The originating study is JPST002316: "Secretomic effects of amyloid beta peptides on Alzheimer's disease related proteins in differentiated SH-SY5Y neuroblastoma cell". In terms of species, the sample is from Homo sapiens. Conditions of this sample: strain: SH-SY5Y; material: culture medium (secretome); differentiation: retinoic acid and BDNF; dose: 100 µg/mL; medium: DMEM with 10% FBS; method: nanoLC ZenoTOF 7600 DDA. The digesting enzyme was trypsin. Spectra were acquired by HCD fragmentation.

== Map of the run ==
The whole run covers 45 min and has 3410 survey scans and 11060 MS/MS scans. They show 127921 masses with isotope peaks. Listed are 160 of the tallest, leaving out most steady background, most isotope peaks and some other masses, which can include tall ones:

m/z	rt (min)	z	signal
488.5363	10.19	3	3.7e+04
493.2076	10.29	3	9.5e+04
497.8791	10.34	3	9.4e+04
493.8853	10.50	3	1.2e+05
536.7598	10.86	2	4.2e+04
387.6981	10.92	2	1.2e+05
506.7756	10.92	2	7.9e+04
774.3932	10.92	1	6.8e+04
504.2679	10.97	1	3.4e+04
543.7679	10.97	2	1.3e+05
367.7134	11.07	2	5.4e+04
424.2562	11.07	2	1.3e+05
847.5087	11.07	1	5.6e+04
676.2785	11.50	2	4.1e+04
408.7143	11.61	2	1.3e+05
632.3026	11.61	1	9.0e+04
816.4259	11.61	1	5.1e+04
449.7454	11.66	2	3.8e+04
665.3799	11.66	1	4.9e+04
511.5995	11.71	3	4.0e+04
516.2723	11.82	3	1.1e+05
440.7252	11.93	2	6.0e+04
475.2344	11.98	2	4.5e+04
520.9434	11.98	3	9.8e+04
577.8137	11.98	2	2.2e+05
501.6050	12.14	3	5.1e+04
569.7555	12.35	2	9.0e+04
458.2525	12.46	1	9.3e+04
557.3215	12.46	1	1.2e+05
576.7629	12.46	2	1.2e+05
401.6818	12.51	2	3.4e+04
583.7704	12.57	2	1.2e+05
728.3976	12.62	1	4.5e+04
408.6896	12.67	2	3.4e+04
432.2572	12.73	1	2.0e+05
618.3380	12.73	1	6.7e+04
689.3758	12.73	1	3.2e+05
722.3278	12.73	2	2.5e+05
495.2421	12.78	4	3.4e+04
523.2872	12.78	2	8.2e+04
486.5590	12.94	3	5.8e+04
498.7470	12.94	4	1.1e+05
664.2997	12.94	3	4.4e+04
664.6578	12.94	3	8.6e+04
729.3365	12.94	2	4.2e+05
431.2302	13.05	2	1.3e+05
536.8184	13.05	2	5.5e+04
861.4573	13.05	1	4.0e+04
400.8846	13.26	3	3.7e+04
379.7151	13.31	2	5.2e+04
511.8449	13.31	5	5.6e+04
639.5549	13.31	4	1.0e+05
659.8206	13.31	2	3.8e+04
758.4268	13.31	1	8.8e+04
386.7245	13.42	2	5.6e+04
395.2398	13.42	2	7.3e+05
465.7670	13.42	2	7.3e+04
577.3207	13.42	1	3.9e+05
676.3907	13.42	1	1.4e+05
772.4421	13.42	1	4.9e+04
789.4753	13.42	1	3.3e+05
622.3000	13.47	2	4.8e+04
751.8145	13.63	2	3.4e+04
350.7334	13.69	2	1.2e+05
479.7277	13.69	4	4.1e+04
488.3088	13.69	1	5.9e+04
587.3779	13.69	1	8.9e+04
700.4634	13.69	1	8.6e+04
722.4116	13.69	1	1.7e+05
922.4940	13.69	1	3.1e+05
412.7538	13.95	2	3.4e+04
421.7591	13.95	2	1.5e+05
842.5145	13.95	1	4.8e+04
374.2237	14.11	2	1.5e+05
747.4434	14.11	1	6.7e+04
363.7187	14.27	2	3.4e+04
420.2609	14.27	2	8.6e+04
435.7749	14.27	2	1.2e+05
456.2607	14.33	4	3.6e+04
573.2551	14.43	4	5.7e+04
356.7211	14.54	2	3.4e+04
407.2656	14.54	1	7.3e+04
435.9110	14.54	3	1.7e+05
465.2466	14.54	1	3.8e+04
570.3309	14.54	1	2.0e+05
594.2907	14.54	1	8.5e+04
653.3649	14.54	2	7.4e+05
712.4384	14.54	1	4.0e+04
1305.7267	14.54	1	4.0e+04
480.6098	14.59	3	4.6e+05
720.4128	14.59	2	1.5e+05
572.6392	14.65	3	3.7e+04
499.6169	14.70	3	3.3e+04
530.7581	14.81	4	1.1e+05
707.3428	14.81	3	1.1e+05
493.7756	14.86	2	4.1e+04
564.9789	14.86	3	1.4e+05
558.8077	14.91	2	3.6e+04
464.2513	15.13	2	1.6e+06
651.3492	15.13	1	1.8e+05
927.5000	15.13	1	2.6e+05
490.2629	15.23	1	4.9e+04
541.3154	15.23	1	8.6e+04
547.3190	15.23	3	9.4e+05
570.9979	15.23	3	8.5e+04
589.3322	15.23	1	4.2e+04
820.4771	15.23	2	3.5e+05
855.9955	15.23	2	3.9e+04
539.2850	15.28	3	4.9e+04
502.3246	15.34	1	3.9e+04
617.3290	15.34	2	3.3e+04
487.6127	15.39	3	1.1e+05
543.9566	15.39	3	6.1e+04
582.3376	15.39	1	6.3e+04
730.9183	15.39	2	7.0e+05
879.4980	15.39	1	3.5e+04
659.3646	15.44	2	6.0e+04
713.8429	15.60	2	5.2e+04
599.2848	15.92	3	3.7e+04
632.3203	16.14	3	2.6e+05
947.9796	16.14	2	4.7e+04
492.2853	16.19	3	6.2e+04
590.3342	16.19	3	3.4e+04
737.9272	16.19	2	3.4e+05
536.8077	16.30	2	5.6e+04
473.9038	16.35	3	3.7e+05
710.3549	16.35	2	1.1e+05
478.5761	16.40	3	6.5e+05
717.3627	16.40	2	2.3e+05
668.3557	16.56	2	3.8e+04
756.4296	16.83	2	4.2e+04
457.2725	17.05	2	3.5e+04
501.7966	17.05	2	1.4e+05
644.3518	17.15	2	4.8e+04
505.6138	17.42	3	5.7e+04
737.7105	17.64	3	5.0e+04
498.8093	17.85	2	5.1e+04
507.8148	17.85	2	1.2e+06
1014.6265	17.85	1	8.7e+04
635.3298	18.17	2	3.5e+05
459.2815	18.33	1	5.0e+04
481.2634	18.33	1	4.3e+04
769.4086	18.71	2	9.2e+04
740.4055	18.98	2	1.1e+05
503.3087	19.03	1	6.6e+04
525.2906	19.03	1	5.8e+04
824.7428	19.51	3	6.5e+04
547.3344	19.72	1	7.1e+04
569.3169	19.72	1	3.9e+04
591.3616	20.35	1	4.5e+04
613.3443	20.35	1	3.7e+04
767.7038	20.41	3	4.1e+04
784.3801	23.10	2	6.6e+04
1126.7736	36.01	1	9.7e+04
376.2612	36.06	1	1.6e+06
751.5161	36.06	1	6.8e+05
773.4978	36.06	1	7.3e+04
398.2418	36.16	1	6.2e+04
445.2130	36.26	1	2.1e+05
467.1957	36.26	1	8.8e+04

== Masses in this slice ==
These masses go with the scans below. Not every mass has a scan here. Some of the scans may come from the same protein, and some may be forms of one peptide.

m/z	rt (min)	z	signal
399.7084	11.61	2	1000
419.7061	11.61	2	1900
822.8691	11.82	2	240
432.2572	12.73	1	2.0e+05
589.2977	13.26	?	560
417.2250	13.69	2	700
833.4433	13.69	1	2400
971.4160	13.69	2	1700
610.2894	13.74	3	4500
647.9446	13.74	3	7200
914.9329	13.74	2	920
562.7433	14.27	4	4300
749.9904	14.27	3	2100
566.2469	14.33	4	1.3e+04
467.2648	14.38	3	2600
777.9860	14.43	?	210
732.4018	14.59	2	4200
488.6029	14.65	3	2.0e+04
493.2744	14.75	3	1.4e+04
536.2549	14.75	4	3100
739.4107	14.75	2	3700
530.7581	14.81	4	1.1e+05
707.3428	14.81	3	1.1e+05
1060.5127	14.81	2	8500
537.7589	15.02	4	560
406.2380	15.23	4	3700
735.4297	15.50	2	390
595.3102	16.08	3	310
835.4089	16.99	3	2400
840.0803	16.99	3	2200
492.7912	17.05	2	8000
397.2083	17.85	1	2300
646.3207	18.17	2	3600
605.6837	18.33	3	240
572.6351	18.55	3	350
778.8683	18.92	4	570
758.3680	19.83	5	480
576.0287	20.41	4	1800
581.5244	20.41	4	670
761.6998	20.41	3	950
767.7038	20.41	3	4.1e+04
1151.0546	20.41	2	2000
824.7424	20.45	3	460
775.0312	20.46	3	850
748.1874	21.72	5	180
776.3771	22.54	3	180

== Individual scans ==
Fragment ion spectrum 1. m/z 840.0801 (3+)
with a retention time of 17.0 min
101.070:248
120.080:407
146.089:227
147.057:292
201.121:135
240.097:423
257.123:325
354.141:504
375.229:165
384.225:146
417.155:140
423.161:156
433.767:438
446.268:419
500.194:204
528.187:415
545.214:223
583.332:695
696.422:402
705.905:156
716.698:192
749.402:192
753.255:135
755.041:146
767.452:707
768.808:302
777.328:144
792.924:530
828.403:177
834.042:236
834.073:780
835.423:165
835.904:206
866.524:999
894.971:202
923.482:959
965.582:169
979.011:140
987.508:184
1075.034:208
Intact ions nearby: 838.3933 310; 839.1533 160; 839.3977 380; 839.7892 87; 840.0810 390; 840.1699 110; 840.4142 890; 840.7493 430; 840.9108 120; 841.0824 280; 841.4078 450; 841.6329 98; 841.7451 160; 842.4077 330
Assignments: 101.070: a1+, 120.080: immonium F, 201.121: TV internal, 240.097: b2-NH3+, 257.123: b2+, 354.141: b3-NH3+, 375.229: y3+, 384.225: y7++, 417.155: QNC(pam) internal, 433.767: y8++, 446.268: y4+, 528.187: b4-NH3+, 545.214: b4+, 583.332: y5+, 696.422: y6+, 749.402: y14++, 767.452: y7+, 792.924: y15++, 834.073: prec-H2O+++, 866.524: y8+, 894.971: y17++, 923.482: y18++, 965.582: y9+, 979.011: y19-NH3++, 987.508: y19++
Sequence: QQNC(pam)QGGFSSTQDTVVALHALSR (leaning)

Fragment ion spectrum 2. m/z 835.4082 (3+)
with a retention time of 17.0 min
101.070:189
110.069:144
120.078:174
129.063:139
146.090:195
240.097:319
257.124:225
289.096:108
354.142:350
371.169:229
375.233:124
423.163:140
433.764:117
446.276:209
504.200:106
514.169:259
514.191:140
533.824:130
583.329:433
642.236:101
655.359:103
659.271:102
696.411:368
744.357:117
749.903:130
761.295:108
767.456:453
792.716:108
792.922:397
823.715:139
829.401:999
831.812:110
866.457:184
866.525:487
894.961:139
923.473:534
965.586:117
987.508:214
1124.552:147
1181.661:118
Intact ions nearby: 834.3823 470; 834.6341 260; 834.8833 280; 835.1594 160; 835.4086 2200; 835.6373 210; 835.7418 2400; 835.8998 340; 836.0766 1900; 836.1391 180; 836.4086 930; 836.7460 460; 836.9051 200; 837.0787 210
Assignments: 101.070: a1+, 110.069: immonium H, 120.078: immonium F, 240.097: b2-NH3+, 257.124: b2+, 289.096: C(cam)Q internal, 354.142: b3-NH3+, 371.169: b3+, 375.233: y3+, 433.764: y8++, 446.276: y4+, 514.169: b4-NH3+, 533.824: y10++, 583.329: y5+, 642.236: b5-NH3+, 655.359: y12++, 696.411: y6+, 767.456: y7+, 792.716: y22+++, 792.922: y15++, 829.401: prec-H2O+++, 866.457: y16++, 866.525: y8+, 894.961: y17++, 923.473: y18++, 965.586: y9+, 987.508: y19++, 1124.552: y21++, 1181.661: y11+
Sequence: QQNC(cam)QGGFSSTQDTVVALHALSR (confident)

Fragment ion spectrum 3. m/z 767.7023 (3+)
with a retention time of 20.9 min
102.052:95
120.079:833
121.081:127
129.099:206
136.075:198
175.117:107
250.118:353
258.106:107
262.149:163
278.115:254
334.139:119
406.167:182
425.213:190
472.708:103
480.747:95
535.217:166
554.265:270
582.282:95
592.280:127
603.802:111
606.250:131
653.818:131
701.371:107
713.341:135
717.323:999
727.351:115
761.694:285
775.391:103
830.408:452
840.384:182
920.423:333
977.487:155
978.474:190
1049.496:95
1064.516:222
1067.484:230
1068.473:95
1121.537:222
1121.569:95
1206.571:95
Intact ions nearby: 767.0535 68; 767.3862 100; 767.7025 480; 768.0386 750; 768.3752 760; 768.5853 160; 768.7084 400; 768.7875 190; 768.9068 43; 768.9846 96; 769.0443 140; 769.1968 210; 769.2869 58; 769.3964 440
Assignments: 120.079: immonium F, 121.081: immonium F M+1, 136.075: immonium Y, 175.117: y1+, 250.118: a2+, 262.149: y2+, 278.115: b2+, 334.139: DAF internal, 406.167: b3+, 425.213: y3+, 535.217: b4+, 554.265: y4+, 582.282: b10-NH3++, 606.250: b5+, 653.818: b12-H2O++, 717.323: y5+, 727.351: b13-H2O++, 761.694: prec-H2O+++, 830.408: y6+, 920.423: b8+, 977.487: y7+, 1064.516: y8+, 1067.484: b9+, 1121.537: y9+
Sequence: NYQEAKDAFLGSFLYEYSR (confident)

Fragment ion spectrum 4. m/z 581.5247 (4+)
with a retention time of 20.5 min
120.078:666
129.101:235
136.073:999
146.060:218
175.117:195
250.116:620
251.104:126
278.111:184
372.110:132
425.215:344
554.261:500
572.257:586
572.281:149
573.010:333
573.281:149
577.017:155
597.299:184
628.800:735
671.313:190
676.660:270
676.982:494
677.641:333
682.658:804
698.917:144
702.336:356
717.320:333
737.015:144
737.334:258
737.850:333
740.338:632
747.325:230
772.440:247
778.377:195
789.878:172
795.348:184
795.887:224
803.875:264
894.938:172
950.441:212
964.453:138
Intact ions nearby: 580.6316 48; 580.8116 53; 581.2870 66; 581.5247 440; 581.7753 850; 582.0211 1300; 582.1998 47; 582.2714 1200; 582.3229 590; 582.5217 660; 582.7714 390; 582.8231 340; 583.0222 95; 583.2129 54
Assignments: -
Sequence: no reliable match

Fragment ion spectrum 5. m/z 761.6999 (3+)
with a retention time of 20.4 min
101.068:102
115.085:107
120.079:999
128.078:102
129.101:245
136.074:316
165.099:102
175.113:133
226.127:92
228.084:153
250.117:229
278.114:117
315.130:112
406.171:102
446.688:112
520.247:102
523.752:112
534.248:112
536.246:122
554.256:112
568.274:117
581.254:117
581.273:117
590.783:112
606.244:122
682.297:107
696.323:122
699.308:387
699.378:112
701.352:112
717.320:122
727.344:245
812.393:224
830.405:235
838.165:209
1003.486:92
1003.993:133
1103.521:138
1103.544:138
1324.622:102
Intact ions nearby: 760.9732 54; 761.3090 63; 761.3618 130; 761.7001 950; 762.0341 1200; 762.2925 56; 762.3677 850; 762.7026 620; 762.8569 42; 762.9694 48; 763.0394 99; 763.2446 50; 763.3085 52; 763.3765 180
Assignments: 120.079: immonium F, 136.074: immonium Y, 250.117: a2+, 278.114: b2+, 406.171: b3+, 523.752: y8++, 534.248: b9++, 536.246: y4+, 590.783: b10++, 606.244: b5+, 699.308: y5+, 717.320: b6-NH3+, 727.344: b13-H2O++, 812.393: y6+, 830.405: y14-H2O++, 1003.486: y17++, 1003.993: y17++ M+1, 1103.521: y9+, 1324.622: b12+
Sequence: NYQEAKDAFLGSFLYE(-h2o)YSR (doubtful) / NYQEAKDAFLGS(-h2o)FLYEYSR (doubtful) / NYQEAKDAFLGSFLYEYS(-h2o)R (doubtful)

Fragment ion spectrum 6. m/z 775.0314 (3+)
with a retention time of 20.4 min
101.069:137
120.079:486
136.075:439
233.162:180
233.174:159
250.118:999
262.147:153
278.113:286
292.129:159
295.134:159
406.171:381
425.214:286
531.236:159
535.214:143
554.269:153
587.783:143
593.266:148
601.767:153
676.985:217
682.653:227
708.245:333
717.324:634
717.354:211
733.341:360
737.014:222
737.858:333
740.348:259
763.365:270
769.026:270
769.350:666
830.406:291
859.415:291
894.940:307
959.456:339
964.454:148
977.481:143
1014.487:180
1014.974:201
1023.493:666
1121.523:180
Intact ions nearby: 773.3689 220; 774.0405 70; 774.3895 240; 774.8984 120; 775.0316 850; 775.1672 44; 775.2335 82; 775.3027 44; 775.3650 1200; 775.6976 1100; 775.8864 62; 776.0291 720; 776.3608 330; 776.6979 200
Relative to scan 3, this peptide measures about 21.99 Da heavier. Recurring here: scan 3's b3+, b4+, y2+, y3+, y5+, y6+, y7+ and y9+.
Assignments: 120.079: immonium F, 136.075: immonium Y, 250.118: a2+, 262.147: y2+, 278.113: b2+, 292.129: YQ internal, 406.171: b3+, 425.214: y3+, 535.214: b4+, 593.266: b10-NH3++, 601.767: b10++, 717.324: y5+, 737.014: y18+++, 769.026: prec-H2O+++, 769.350: prec-NH3+++, 830.406: y6+, 859.415: y14++, 894.940: y15++, 959.456: y16++, 977.481: y7+, 1014.487: y17-H2O++, 1014.974: y17-NH3++, 1023.493: y17++, 1121.523: y9+
Sequence: NYQEAKDAFLGSFLYEYSR with a sodium ion in place of a proton (+21.982 Da); the site is not settled (fairly confident)

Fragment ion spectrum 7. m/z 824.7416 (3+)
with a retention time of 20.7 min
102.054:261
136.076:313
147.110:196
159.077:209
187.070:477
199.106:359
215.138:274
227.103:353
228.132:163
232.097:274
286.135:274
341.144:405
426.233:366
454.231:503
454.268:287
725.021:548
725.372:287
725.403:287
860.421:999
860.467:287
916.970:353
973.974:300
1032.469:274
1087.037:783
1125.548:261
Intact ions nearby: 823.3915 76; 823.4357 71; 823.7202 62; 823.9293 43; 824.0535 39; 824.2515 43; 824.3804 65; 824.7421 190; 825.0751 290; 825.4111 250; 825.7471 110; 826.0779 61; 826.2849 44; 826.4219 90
Assignments: -
Sequence: no confident match

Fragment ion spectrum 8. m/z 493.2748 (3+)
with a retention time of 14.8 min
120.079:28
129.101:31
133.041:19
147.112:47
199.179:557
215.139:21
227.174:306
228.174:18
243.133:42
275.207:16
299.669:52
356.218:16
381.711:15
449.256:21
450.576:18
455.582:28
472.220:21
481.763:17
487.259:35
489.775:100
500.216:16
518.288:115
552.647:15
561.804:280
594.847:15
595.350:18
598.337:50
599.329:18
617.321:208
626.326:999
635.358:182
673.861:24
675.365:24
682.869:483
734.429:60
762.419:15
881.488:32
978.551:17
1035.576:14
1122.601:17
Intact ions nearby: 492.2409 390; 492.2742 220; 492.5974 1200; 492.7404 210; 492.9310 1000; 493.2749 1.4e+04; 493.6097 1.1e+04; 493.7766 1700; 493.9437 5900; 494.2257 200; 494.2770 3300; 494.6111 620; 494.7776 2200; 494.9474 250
Assignments: 120.079: immonium F, 147.112: y1+, 199.179: a2+, 215.139: LE-CO internal, 227.174: b2+, 243.133: LE internal, 275.207: y2+, 356.218: b3+, 455.582: y12+++, 489.775: y8++, 518.288: y9++, 561.804: y10++, 617.321: y11-H2O++, 626.326: y11++, 635.358: y5+, 673.861: y12-H2O++, 682.869: y12++, 734.429: y6+, 881.488: y7+, 978.551: y8+, 1035.576: y9+, 1122.601: y10+
Sequence: ILESGPFVSC(pam)VKK (leaning)

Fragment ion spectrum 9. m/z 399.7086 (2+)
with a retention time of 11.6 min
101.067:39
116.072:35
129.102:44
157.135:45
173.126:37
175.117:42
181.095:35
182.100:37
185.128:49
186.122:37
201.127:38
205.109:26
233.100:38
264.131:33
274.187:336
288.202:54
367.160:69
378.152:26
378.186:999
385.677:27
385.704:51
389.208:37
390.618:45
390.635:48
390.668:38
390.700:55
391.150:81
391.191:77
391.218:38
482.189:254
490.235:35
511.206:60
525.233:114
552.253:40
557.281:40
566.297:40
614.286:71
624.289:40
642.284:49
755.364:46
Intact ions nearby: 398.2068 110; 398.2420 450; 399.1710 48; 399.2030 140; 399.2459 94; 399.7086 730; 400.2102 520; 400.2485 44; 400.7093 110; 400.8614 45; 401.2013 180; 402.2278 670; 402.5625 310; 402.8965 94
Assignments: 157.135: a2+, 175.117: y1+, 185.128: b2+, 274.187: y2+, 389.208: y3+, 390.700: prec-H2O++, 391.191: prec-NH3++, 525.233: b6+, 614.286: y6+, 624.289: b7+
Sequence: ALGGE(-h2o)DVR (leaning) / ALGGED(-h2o)VR (doubtful)

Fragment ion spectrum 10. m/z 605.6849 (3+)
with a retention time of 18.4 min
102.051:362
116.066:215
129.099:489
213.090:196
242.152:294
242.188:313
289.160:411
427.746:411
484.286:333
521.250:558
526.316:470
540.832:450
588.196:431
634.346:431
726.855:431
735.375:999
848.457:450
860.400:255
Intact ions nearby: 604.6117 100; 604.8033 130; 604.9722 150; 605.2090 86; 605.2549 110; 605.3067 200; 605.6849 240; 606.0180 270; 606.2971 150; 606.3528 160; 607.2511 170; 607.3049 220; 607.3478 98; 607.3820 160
Assignments: 242.152: b2+, 242.188: LK internal, 289.160: y2+, 427.746: b7++, 484.286: b8++, 521.250: y4+, 526.316: LKHF internal, 540.832: b9++, 634.346: y5+, 735.375: y6+, 848.457: y7+
Sequence: LQLKHFSLLTIMTNR (confident)

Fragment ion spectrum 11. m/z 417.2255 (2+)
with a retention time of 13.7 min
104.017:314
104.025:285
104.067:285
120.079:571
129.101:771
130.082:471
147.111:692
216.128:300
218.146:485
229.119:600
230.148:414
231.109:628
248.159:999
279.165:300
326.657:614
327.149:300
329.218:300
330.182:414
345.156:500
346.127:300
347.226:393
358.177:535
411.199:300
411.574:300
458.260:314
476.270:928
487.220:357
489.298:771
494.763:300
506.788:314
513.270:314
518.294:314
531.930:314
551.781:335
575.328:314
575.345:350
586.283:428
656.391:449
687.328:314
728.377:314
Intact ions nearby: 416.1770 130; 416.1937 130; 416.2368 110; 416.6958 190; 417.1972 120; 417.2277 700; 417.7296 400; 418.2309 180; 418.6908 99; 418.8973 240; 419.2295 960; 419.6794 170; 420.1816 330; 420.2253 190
Assignments: 120.079: immonium F, 129.101: y1-H2O+, 147.111: y1+, 229.119: VE internal, 230.148: y2-H2O+, 231.109: a2+, 248.159: y2+, 279.165: y5-H2O++, 329.218: y3-H2O+, 330.182: a3+, 347.226: y3+, 358.177: b3+, 458.260: y4-H2O+, 476.270: y4+, 487.220: b4+, 575.345: y5+, 586.283: b5+, 687.328: b6+
Sequence: FE(-h2o)VEVTK (fairly confident)
Source protein: Dynein axonemal heavy chain 8 (DNAH8, Q96JB1)

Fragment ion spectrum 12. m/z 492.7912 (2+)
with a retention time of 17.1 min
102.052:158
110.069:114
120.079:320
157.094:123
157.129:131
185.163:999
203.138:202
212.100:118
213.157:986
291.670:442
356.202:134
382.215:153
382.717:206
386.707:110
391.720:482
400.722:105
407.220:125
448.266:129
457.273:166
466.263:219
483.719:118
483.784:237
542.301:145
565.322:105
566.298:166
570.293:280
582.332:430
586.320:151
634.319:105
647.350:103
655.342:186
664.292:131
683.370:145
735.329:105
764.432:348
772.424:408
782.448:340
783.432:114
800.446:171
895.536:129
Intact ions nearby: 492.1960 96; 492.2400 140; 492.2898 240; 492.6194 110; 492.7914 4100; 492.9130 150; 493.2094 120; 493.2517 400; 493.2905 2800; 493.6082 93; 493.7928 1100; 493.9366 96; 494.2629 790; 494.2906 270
Assignments: 185.163: a2+, 203.138: y2+, 213.157: b2+, 483.784: prec-H2O++, 586.320: y6+, 655.342: y7-H2O+, 764.432: b8-H2O+, 772.424: y8+, 782.448: b8+, 895.536: b9+
Sequence: LVVST(-h2o)QTALA (doubtful) / LVVSTQT(-h2o)ALA (doubtful)

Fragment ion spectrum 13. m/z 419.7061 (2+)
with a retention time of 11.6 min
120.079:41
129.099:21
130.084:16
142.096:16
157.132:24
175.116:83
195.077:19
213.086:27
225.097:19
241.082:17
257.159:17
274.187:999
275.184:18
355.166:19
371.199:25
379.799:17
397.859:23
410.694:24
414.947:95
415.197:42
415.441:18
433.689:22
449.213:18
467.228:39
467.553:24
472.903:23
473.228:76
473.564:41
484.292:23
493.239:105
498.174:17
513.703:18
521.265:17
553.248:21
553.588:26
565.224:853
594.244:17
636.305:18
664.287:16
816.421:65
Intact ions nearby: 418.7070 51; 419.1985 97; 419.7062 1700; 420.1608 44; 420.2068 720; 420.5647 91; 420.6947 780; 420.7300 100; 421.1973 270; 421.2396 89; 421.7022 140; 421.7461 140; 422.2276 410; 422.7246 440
Assignments: -
Sequence: unidentified

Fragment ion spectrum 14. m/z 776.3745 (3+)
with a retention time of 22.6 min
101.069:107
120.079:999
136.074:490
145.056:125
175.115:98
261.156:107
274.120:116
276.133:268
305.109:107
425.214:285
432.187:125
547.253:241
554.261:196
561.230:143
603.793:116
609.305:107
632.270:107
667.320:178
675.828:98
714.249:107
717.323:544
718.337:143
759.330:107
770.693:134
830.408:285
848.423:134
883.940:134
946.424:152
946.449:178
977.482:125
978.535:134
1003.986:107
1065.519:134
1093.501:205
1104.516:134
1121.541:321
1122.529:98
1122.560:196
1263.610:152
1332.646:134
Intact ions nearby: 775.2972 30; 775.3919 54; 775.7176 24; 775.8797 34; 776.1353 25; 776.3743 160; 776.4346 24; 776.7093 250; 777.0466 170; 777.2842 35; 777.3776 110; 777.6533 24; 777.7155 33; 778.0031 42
Against scan 3, the neutral mass is about 26.02 Da heavier. Recurring here: scan 3's y3+, y4+, y5+, y6+, y7+ and y9+. Moved by the same mass: scan 3's b3+ to 432.187, b4+ to 561.230, b5+ to 632.270, b8+ to 946.424, b9+ to 1093.501.
Assignments: 120.079: immonium F, 136.074: immonium Y, 276.133: a2+, 425.214: y3+, 432.187: b3+, 547.253: b9++, 554.261: y4+, 561.230: b4+, 603.793: b10++, 609.305: y10-NH3++, 632.270: b5+, 675.828: b12++, 717.323: y5+, 718.337: y12-NH3++, 770.693: prec-NH3+++, 830.408: y6+, 848.423: y14++, 883.940: y15++, 946.424: b8+, 977.482: y7+, 1003.986: y17-NH3++, 1093.501: b9+, 1104.516: y9-NH3+, 1121.541: y9+, 1263.610: b11+, 1332.646: b12-H2O+
Sequence: (+26)-NYQEAKDAFLGSFLYEYSR (fairly confident)

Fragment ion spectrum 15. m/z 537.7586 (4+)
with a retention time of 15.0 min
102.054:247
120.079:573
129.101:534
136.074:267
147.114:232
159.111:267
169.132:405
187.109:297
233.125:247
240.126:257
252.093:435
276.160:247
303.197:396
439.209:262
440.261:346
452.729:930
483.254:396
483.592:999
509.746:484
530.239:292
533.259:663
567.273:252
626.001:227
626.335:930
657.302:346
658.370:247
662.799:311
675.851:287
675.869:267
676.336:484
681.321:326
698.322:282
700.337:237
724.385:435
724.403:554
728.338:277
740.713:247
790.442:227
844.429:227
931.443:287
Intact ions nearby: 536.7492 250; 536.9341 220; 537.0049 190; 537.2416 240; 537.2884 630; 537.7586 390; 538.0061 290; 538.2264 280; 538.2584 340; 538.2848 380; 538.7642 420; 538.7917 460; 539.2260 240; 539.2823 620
Assignments: -
Sequence: unassigned

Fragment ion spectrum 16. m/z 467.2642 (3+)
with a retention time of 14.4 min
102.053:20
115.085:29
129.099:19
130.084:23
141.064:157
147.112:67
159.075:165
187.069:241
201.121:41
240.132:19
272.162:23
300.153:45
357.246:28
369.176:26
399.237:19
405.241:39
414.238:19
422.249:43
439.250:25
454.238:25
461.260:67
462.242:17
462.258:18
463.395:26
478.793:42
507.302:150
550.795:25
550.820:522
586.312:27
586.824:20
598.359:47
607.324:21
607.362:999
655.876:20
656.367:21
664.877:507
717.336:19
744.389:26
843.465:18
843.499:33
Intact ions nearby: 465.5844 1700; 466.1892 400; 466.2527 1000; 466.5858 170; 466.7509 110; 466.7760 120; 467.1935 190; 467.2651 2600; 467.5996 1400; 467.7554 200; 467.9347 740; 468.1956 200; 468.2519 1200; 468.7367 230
Assignments: 130.084: y1-NH3+, 147.112: y1+, 159.075: a2+, 187.069: b2+, 201.121: LS internal, 272.162: a3+, 300.153: b3+, 357.246: y3+, 369.176: b4-H2O+, 405.241: y11+++, 422.249: y7++, 461.260: prec-H2O+++, 478.793: y8++, 507.302: y9++, 550.820: y10++, 598.359: y11-H2O++, 607.362: y11++, 655.876: y12-H2O++, 656.367: y12-NH3++, 664.877: y12++, 843.499: y7+
Sequence: ADLSGITKEQPLK (confident)

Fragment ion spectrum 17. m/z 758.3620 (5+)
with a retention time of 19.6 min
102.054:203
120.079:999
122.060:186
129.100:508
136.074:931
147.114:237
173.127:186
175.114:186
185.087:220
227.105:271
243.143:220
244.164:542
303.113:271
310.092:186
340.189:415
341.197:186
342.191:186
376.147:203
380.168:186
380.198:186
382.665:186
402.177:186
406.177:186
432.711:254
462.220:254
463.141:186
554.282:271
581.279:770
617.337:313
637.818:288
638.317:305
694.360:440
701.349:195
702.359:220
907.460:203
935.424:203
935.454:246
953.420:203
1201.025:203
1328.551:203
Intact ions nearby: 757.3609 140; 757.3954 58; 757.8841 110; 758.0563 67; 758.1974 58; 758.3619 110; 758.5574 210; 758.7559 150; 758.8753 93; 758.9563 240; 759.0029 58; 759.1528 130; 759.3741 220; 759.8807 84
Assignments: 102.054: immonium E, 120.079: immonium F, 136.074: immonium Y, 147.114: y1+, 303.113: C(pam)Q internal, 340.189: PEL internal, 382.665: y6++, 432.711: b6++, 462.220: y4+, 463.141: C(cam)C(pam)Q internal, 554.282: b4+, 581.279: b9++, 637.818: b10++, 638.317: b10++ M+1, 694.360: b11++, 701.349: b5+, 907.460: a7+, 935.454: b7+, 1201.025: y19++
Sequence: RHPYFYAPELLYYANKYNGVFQEC(cam)C(pam)QAEDK (doubtful)

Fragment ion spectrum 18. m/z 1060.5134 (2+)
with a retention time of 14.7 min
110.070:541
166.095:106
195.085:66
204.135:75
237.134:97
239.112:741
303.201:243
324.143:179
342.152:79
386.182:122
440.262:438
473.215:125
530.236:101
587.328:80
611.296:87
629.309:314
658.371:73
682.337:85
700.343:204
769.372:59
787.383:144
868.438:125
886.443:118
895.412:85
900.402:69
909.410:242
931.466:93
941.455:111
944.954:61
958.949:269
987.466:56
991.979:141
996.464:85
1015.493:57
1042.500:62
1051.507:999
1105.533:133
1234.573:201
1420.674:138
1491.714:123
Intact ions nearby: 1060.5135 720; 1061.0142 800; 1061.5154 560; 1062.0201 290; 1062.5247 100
Assignments: 110.070: immonium H, 204.135: y2+, 237.134: HV internal, 239.112: b2+, 303.201: y3+, 386.182: b3+, 440.262: y4+, 473.215: b4+, 530.236: b5+, 587.328: y5+, 611.296: b6-H2O+, 629.309: b6+, 658.371: y6+, 682.337: b7-H2O+, 700.343: b7+, 769.372: b8-H2O+, 787.383: b8+, 868.438: b9-H2O+, 886.443: b9+, 900.402: b18-H2O++, 909.410: b18++, 931.466: y9+, 941.455: y19++, 958.949: b19++, 987.466: b20++, 991.979: y20++, 1015.493: b10+, 1051.507: prec-H2O++, 1105.533: y11+, 1234.573: y12+, 1420.674: y14+, 1491.714: y15+
Sequence: HTFSGVASVESSSGEAFHVGK (confident)

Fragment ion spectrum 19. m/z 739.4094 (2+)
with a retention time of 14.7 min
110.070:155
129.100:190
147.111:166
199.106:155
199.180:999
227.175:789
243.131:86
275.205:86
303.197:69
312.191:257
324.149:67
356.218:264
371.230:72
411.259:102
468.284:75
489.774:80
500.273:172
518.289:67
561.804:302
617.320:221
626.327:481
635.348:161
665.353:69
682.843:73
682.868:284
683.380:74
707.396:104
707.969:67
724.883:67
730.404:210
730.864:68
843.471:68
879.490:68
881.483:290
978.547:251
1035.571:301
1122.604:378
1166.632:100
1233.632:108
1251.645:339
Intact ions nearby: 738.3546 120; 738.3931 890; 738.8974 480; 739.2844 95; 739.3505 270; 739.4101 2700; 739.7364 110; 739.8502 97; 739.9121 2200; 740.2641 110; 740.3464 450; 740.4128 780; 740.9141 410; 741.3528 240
Assignments: 147.111: y1+, 199.180: a2+, 227.175: b2+, 275.205: y2+, 356.218: b3+, 489.774: y8++, 500.273: b5+, 518.289: y9++, 561.804: y10++, 617.320: y11-H2O++, 626.327: y11++, 635.348: y5+, 682.868: y12++, 730.404: prec-H2O++, 843.471: b8+, 881.483: y7+, 978.547: y8+, 1035.571: y9+, 1122.604: y10+, 1233.632: y11-H2O+, 1251.645: y11+
Sequence: ILESGPFVSC(pam)VKK (leaning)

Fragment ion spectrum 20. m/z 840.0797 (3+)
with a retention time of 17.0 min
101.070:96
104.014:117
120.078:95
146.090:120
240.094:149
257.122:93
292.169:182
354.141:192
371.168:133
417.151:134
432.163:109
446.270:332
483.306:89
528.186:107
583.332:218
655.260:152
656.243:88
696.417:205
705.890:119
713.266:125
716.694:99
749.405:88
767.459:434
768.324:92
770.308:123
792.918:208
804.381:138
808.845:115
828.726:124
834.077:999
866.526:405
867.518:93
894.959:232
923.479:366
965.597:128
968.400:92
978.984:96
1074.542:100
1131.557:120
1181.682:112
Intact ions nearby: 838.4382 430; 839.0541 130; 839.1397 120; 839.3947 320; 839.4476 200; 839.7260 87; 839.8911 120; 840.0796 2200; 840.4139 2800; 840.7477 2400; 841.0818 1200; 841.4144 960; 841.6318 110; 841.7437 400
Compared with scan 2, the neutral mass is about 14.01 Da heavier. Shared peaks include that scan's y6+, y7+, y8+, y9+, y11+, y15++, y17++ and y18++. Shifted by that mass, divided by the ion's charge: scan 2's y21++ to 1131.557.
Assignments: 101.070: a1+, 240.094: b2-NH3+, 257.122: b2+, 292.169: y5++, 354.141: b3-NH3+, 371.168: b3+, 446.270: y4+, 483.306: y9++, 528.186: b4-NH3+, 583.332: y5+, 655.260: b5-H2O+, 656.243: b5-NH3+, 696.417: y6+, 705.890: y13++, 713.266: b6-NH3+, 716.694: y20+++, 749.405: y14++, 767.459: y7+, 792.918: y15++, 834.077: prec-H2O+++, 866.526: y8+, 894.959: y17++, 923.479: y18++, 965.597: y9+, 978.984: y19-NH3++, 1074.542: y20++, 1131.557: y21++, 1181.682: y11+
Sequence: QQNC(pam)QGGFSSTQDTVVALHALSR (leaning)

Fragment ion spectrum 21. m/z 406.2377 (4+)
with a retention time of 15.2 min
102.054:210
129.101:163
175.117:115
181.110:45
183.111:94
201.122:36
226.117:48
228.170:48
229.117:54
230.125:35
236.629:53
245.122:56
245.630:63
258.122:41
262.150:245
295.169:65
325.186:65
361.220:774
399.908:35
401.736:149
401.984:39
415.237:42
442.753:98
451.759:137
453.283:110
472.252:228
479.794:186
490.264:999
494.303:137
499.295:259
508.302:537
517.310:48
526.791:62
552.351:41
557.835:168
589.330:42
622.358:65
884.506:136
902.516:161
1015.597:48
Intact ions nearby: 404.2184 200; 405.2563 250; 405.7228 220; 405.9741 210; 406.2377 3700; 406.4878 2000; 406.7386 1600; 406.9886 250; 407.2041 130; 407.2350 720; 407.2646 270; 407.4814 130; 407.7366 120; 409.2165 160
Assignments: 102.054: immonium E, 175.117: y1+, 201.122: VE-CO internal, 226.117: PQ internal, 228.170: b2+, 229.117: VE internal, 236.629: y4-H2O++, 245.122: y2-NH3+, 245.630: y4++, 262.150: y2+, 295.169: y5++, 325.186: VPQ internal, 361.220: y3+, 401.736: prec-H2O++++, 401.984: prec-NH3++++, 451.759: b9-H2O++, 453.283: b4+, 472.252: y4-H2O+, 490.264: y4+, 508.302: b10-H2O++, 517.310: b10++, 526.791: y10-H2O++, 552.351: b5+, 557.835: b11-H2O++, 589.330: y5+, 622.358: b6-NH3+, 902.516: b9-H2O+, 1015.597: b10-H2O+
Sequence: KVPQVST(-h2o)PTLVEVSR (tentative) / KVPQVSTPT(-h2o)LVEVSR (tentative) / KVPQVS(-h2o)TPTLVEVSR (doubtful)

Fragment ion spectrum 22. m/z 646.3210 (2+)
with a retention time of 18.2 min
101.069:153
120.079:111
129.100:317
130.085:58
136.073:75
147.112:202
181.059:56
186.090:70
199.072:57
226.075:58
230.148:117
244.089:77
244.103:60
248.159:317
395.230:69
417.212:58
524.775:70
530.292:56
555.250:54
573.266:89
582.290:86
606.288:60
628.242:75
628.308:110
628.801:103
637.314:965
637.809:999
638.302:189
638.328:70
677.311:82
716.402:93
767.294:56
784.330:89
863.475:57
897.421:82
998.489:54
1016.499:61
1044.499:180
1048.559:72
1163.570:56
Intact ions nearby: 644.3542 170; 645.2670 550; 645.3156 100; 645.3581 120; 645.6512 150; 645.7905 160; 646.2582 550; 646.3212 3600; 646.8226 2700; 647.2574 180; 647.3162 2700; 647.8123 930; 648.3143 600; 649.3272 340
Assignments: -
Sequence: no reliable match

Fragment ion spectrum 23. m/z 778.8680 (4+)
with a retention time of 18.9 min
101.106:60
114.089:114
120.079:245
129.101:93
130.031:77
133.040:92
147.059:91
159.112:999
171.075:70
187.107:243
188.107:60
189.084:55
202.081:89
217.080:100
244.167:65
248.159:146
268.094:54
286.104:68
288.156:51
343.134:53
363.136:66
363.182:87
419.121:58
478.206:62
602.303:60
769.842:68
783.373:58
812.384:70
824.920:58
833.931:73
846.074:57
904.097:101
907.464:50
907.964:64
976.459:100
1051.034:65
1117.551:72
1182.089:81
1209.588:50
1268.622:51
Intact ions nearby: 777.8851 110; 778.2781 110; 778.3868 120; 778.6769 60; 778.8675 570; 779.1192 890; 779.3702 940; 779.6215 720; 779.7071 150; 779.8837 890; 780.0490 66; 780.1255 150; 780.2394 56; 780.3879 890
Assignments: 101.106: immonium K, 120.079: immonium F, 129.101: y1-H2O+, 159.112: a2+, 187.107: b2+, 202.081: SN internal, 217.080: TD internal, 248.159: y2+, 288.156: b3+, 363.182: y3+, 478.206: y4+, 783.373: y19+++, 812.384: y20+++, 824.920: y14-H2O++, 833.931: y14++, 846.074: y21+++, 904.097: y22+++, 907.464: y15++, 907.964: y15++ M+1, 1117.551: y18++, 1209.588: y20-NH3++, 1268.622: y21++
Sequence: SVTDC(pam)TSNFC(cam)LFQSNSKDLLFRDDTK (doubtful)

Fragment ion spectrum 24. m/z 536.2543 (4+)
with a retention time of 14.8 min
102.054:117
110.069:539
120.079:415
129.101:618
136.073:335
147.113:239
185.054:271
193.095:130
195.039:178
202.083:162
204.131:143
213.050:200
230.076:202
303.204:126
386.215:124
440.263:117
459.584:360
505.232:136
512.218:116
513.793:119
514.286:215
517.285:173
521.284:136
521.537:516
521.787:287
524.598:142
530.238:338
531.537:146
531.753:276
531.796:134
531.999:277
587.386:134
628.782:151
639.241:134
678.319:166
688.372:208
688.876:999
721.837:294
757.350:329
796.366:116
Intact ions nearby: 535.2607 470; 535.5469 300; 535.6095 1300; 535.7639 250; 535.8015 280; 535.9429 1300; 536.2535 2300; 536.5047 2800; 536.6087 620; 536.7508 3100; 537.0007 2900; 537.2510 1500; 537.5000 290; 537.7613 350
Assignments: 102.054: immonium E, 110.069: immonium H, 120.079: immonium F, 147.113: y1+, 204.131: y2+, 303.204: y3+, 440.263: y4+, 505.232: y15+++, 512.218: b5-H2O+, 530.238: b5+, 531.753: prec-H2O++++, 531.999: prec-NH3++++, 628.782: y12++, 678.319: y13++, 721.837: y14++, 757.350: y15++
Sequence: HTFSGVASVESSSGEAFHVGK, carrying a sodium ion in place of a proton (+21.982 Da) at an undetermined site (tentative)

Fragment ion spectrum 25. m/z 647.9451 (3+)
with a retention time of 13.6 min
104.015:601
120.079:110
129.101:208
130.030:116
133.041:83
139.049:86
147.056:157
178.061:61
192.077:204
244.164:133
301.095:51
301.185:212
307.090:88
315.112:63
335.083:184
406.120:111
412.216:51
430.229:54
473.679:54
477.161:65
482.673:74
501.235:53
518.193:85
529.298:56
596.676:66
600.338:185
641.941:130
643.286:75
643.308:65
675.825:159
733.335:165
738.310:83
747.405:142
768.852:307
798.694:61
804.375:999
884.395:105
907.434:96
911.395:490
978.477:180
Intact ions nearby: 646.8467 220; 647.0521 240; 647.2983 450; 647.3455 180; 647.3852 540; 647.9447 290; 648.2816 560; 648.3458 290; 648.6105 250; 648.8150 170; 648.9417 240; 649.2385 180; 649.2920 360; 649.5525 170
Assignments: 120.079: immonium F, 129.101: y1-H2O+, 147.056: a1+, 244.164: y2+, 301.185: y3+, 307.090: a2+, 335.083: b2+, 406.120: b3+, 412.216: y4-H2O+, 430.229: y4+, 473.679: b8-H2O++, 477.161: b4+, 482.673: b8++, 518.193: b9++, 529.298: y5+, 600.338: y6+, 641.941: prec-H2O+++, 675.825: y12++, 733.335: y13++, 747.405: y7+, 768.852: y14++, 804.375: y15++, 884.395: y16++, 907.434: y8+, 978.477: y9+
Sequence: C(pam)C(cam)AADDKEAC(cam)FAVEGPK (fairly confident)

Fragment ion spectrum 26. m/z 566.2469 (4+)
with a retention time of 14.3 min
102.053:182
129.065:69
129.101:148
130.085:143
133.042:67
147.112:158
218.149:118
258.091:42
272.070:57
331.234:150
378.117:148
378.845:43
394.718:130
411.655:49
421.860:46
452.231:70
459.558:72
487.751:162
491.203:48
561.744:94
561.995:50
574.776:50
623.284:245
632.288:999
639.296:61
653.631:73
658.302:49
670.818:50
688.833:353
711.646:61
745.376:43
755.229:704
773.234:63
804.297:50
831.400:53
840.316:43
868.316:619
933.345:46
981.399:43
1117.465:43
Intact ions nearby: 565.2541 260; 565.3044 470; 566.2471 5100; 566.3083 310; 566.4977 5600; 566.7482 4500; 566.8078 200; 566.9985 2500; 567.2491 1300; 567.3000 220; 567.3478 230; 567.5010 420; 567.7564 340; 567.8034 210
Assignments: -
Sequence: unidentified

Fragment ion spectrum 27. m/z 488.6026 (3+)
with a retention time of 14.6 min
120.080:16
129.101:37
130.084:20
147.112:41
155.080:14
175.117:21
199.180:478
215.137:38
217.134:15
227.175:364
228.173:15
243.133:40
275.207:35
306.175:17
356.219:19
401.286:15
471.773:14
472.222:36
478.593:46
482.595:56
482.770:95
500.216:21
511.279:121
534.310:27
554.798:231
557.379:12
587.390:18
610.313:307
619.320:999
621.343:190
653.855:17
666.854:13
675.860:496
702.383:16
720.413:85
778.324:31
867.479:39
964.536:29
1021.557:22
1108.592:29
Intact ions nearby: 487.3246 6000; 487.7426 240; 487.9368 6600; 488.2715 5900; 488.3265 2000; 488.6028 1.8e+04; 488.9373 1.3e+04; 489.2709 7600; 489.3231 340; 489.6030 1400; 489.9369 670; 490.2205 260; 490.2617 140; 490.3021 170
Assignments: 120.080: immonium F, 130.084: y1-NH3+, 147.112: y1+, 199.180: a2+, 227.175: b2+, 228.173: VK internal, 243.133: LE internal, 275.207: y2+, 356.219: b3+, 482.595: prec-H2O+++, 482.770: y8++, 511.279: y9++, 534.310: y4+, 554.798: y10++, 610.313: y11-H2O++, 619.320: y11++, 621.343: y5+, 666.854: y12-H2O++, 675.860: y12++, 720.413: y6+, 867.479: y7+, 964.536: y8+, 1021.557: y9+, 1108.592: y10+
Sequence: ILESGPFVSC(cam)VKK (confident)

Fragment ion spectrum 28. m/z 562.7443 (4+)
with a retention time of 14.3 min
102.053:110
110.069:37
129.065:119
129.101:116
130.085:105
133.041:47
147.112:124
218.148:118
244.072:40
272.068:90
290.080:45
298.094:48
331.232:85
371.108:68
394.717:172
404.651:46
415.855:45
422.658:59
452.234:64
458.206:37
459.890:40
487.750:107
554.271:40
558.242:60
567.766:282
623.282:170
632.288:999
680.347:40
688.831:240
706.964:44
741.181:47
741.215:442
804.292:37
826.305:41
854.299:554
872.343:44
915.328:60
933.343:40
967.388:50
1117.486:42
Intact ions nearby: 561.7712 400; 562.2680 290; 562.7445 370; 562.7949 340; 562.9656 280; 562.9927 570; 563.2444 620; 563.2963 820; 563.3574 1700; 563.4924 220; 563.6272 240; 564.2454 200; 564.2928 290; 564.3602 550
Assignments: 102.053: a1+, 110.069: immonium H, 129.101: y1-H2O+, 130.085: y1-NH3+, 147.112: y1+, 218.148: y2+, 272.068: b2-H2O+, 290.080: b2+, 331.232: y3+, 371.108: b6-H2O++, 394.717: y7++, 452.234: y8++, 487.750: y9++, 558.242: prec-H2O++++, 567.766: y10++, 623.282: y11-H2O++, 632.288: y11++, 688.831: y12++, 706.964: y18+++, 741.215: b6-H2O+, 854.299: b7-H2O+, 967.388: b8-H2O+, 1117.486: y10-NH3+
Sequence: EC(cam)C(cam)HGDLLEC(cam)ADDRADLAK (confident)

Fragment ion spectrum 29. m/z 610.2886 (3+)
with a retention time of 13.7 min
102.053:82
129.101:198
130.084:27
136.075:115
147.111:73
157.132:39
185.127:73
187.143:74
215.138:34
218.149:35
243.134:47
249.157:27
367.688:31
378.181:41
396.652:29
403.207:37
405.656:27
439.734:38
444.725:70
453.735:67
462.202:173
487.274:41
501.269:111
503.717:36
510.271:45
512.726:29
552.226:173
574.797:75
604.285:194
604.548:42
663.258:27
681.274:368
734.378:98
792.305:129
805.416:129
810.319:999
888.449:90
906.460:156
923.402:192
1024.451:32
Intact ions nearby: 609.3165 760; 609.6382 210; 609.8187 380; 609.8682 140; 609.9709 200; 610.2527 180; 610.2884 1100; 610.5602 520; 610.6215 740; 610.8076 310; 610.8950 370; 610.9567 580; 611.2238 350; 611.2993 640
Assignments: 129.101: y1-H2O+, 130.084: y1-NH3+, 136.075: immonium Y, 147.111: y1+, 157.132: a2+, 185.127: b2+, 187.143: TL-CO internal, 215.138: TL internal, 218.149: y2+, 243.134: LE internal, 367.688: b6++, 378.181: y3+, 396.652: y6-H2O++, 403.207: b7++, 405.656: y6++, 444.725: b8-H2O++, 453.735: b8++, 462.202: y7++, 501.269: b9-H2O++, 503.717: y8-H2O++, 510.271: b9++, 512.726: y8++, 552.226: y4+, 574.797: b10++, 604.285: prec-H2O+++, 663.258: y5-H2O+, 681.274: y5+, 734.378: b6+, 792.305: y6-H2O+, 805.416: b7+, 810.319: y6+, 888.449: b8-H2O+, 906.460: b8+, 923.402: y7+, 1024.451: y8+
Sequence: LAKEYEATLEEC(pam)C(cam)AK (fairly confident)

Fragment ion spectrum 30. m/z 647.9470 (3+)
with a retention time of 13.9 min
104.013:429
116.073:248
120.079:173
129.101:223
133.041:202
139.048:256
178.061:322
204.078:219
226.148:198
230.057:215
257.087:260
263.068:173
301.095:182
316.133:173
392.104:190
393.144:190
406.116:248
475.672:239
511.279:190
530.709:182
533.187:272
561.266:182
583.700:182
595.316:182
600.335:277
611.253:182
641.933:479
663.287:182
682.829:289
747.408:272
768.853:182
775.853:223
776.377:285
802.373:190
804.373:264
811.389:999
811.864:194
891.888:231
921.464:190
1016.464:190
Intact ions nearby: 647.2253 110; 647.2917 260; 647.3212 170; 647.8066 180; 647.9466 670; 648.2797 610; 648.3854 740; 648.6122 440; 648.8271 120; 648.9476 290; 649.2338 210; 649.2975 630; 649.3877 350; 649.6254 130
Assignments: 120.079: immonium F, 129.101: y1-H2O+, 133.041: a1+, 392.104: b3+, 475.672: b8++, 511.279: y5-H2O+, 561.266: y10++, 600.335: y6+, 641.933: prec-H2O+++, 682.829: y12++, 747.408: y7+, 775.853: y14++, 802.373: y15-H2O++, 811.389: y15++, 921.464: y8+
Sequence: C(cam)C(cam)AADDKEAC(pam)FAVEGPK (fairly confident)

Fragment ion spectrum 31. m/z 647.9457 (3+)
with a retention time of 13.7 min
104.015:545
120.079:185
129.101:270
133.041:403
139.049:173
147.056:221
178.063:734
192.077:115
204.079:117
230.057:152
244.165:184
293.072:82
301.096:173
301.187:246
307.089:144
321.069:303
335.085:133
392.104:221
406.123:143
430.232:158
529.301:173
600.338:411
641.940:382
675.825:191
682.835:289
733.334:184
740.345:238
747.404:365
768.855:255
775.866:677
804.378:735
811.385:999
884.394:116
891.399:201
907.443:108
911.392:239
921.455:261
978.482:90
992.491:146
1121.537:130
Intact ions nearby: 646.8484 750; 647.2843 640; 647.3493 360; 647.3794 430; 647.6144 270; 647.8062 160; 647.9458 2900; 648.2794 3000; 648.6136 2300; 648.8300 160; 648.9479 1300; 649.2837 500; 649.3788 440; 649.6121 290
The same precursor as scan 25 and at about the same time. A modification may sit on another residue here, which would move the fragments between the two sites. Shared peaks include that scan's y2+, y3+, y4+, y5+, y6+, y7+, y8+ and y9+.
Assignments: 120.079: immonium F, 133.041: a1+, 244.165: y2+, 293.072: a2+, 301.187: y3+, 321.069: b2+, 392.104: b3+, 430.232: y4+, 529.301: y5+, 600.338: y6+, 641.940: prec-H2O+++, 682.835: y12++, 740.345: y13++, 747.404: y7+, 775.866: y14++, 811.385: y15++, 891.399: y16++, 907.443: y8+, 978.482: y9+, 1121.537: y10+
Sequence: C(cam)C(cam)AADDKE(me)AC(cam)FAVEGPK (leaning) / C(cam)C(cam)AAD(me)DKEAC(cam)FAVEGPK (doubtful) / C(cam)C(cam)AADD(me)KEAC(cam)FAVEGPK (doubtful)

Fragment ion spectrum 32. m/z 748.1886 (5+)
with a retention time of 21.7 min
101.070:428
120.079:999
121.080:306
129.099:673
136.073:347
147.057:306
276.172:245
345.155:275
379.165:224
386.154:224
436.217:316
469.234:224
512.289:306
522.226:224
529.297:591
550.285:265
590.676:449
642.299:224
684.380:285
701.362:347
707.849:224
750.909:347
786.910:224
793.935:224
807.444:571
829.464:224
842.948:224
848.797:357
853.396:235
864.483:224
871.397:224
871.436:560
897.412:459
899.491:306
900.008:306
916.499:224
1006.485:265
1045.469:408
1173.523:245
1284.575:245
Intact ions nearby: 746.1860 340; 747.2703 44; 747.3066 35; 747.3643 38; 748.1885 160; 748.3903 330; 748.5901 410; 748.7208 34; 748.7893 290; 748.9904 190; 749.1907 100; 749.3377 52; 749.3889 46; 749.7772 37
Assignments: 101.070: immonium Q, 120.079: immonium F, 136.073: immonium Y, 276.172: b2+, 436.217: y7++, 512.289: y4+, 642.299: y10-H2O++, 701.362: b12++, 707.849: y11++, 750.909: b13++, 807.444: b14++, 853.396: y13++, 871.436: y7+, 899.491: b16++, 1045.469: y8+, 1173.523: y9+, 1284.575: y10-NH3+
Sequence: FKDLGEEHFKGLVLIAFSQYLQQC(pam)PFDEHVK (tentative)

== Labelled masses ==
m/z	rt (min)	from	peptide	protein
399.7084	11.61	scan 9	ALGGE(-h2o)DVR (site uncertain)	-
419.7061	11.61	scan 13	no label	-
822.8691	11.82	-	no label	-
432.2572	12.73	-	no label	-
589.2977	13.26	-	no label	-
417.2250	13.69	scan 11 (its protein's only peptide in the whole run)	FE(-h2o)VEVTK	DNAH8 (rests on one peptide)
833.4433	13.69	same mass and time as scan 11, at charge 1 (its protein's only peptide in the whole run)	FE(-h2o)VEVTK	DNAH8 (rests on one peptide)
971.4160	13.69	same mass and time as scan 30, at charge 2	C(cam)C(cam)AADDKEAC(pam)FAVEGPK	-
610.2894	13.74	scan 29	LAKEYEATLEEC(pam)C(cam)AK	-
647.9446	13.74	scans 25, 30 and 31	C(pam)C(cam)AADDKEAC(cam)FAVEGPK	-
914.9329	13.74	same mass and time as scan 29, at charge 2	LAKEYEATLEEC(pam)C(cam)AK	-
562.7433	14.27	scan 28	EC(cam)C(cam)HGDLLEC(cam)ADDRADLAK	-
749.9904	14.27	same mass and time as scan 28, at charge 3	EC(cam)C(cam)HGDLLEC(cam)ADDRADLAK	-
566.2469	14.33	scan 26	no label	-
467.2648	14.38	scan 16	ADLSGITKEQPLK	-
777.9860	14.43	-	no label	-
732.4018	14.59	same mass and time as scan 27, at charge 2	ILESGPFVSC(cam)VKK	-
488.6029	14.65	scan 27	ILESGPFVSC(cam)VKK	-
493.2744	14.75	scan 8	ILESGPFVSC(pam)VKK (uncertain)	-
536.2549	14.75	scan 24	HTFSGVASVESSSGEAFHVGK and a sodium ion in place of a proton (+21.982 Da), position not fixed by the fragments (only a guess)	-
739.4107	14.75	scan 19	ILESGPFVSC(pam)VKK (uncertain)	-
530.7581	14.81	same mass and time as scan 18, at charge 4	HTFSGVASVESSSGEAFHVGK	-
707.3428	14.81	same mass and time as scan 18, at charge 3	HTFSGVASVESSSGEAFHVGK	-
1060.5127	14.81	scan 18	HTFSGVASVESSSGEAFHVGK	-
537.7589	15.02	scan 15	no label	-
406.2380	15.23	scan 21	KVPQVST(-h2o)PTLVEVSR (site uncertain)	-
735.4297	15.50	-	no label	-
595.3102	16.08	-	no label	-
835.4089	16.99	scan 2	QQNC(cam)QGGFSSTQDTVVALHALSR	-
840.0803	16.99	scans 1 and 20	QQNC(pam)QGGFSSTQDTVVALHALSR (uncertain)	-
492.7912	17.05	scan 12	LVVST(-h2o)QTALA (only a guess)	-
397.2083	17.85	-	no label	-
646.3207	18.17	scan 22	no label	-
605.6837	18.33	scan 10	LQLKHFSLLTIMTNR	-
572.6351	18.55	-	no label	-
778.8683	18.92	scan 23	SVTDC(pam)TSNFC(cam)LFQSNSKDLLFRDDTK (only a guess)	-
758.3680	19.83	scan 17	RHPYFYAPELLYYANKYNGVFQEC(cam)C(pam)QAEDK (only a guess)	-
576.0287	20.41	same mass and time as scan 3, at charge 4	NYQEAKDAFLGSFLYEYSR	-
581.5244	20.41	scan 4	no label	-
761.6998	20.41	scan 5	NYQEAKDAFLGSFLYE(-h2o)YSR (site uncertain)	-
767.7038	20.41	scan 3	NYQEAKDAFLGSFLYEYSR	-
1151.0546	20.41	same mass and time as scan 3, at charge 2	NYQEAKDAFLGSFLYEYSR	-
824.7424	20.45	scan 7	no label	-
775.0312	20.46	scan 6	NYQEAKDAFLGSFLYEYSR plus a sodium ion in place of a proton (+21.982 Da), site not determined	-
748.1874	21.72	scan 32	FKDLGEEHFKGLVLIAFSQYLQQC(pam)PFDEHVK (only a guess)	-
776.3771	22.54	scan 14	(+26)-NYQEAKDAFLGSFLYEYSR	-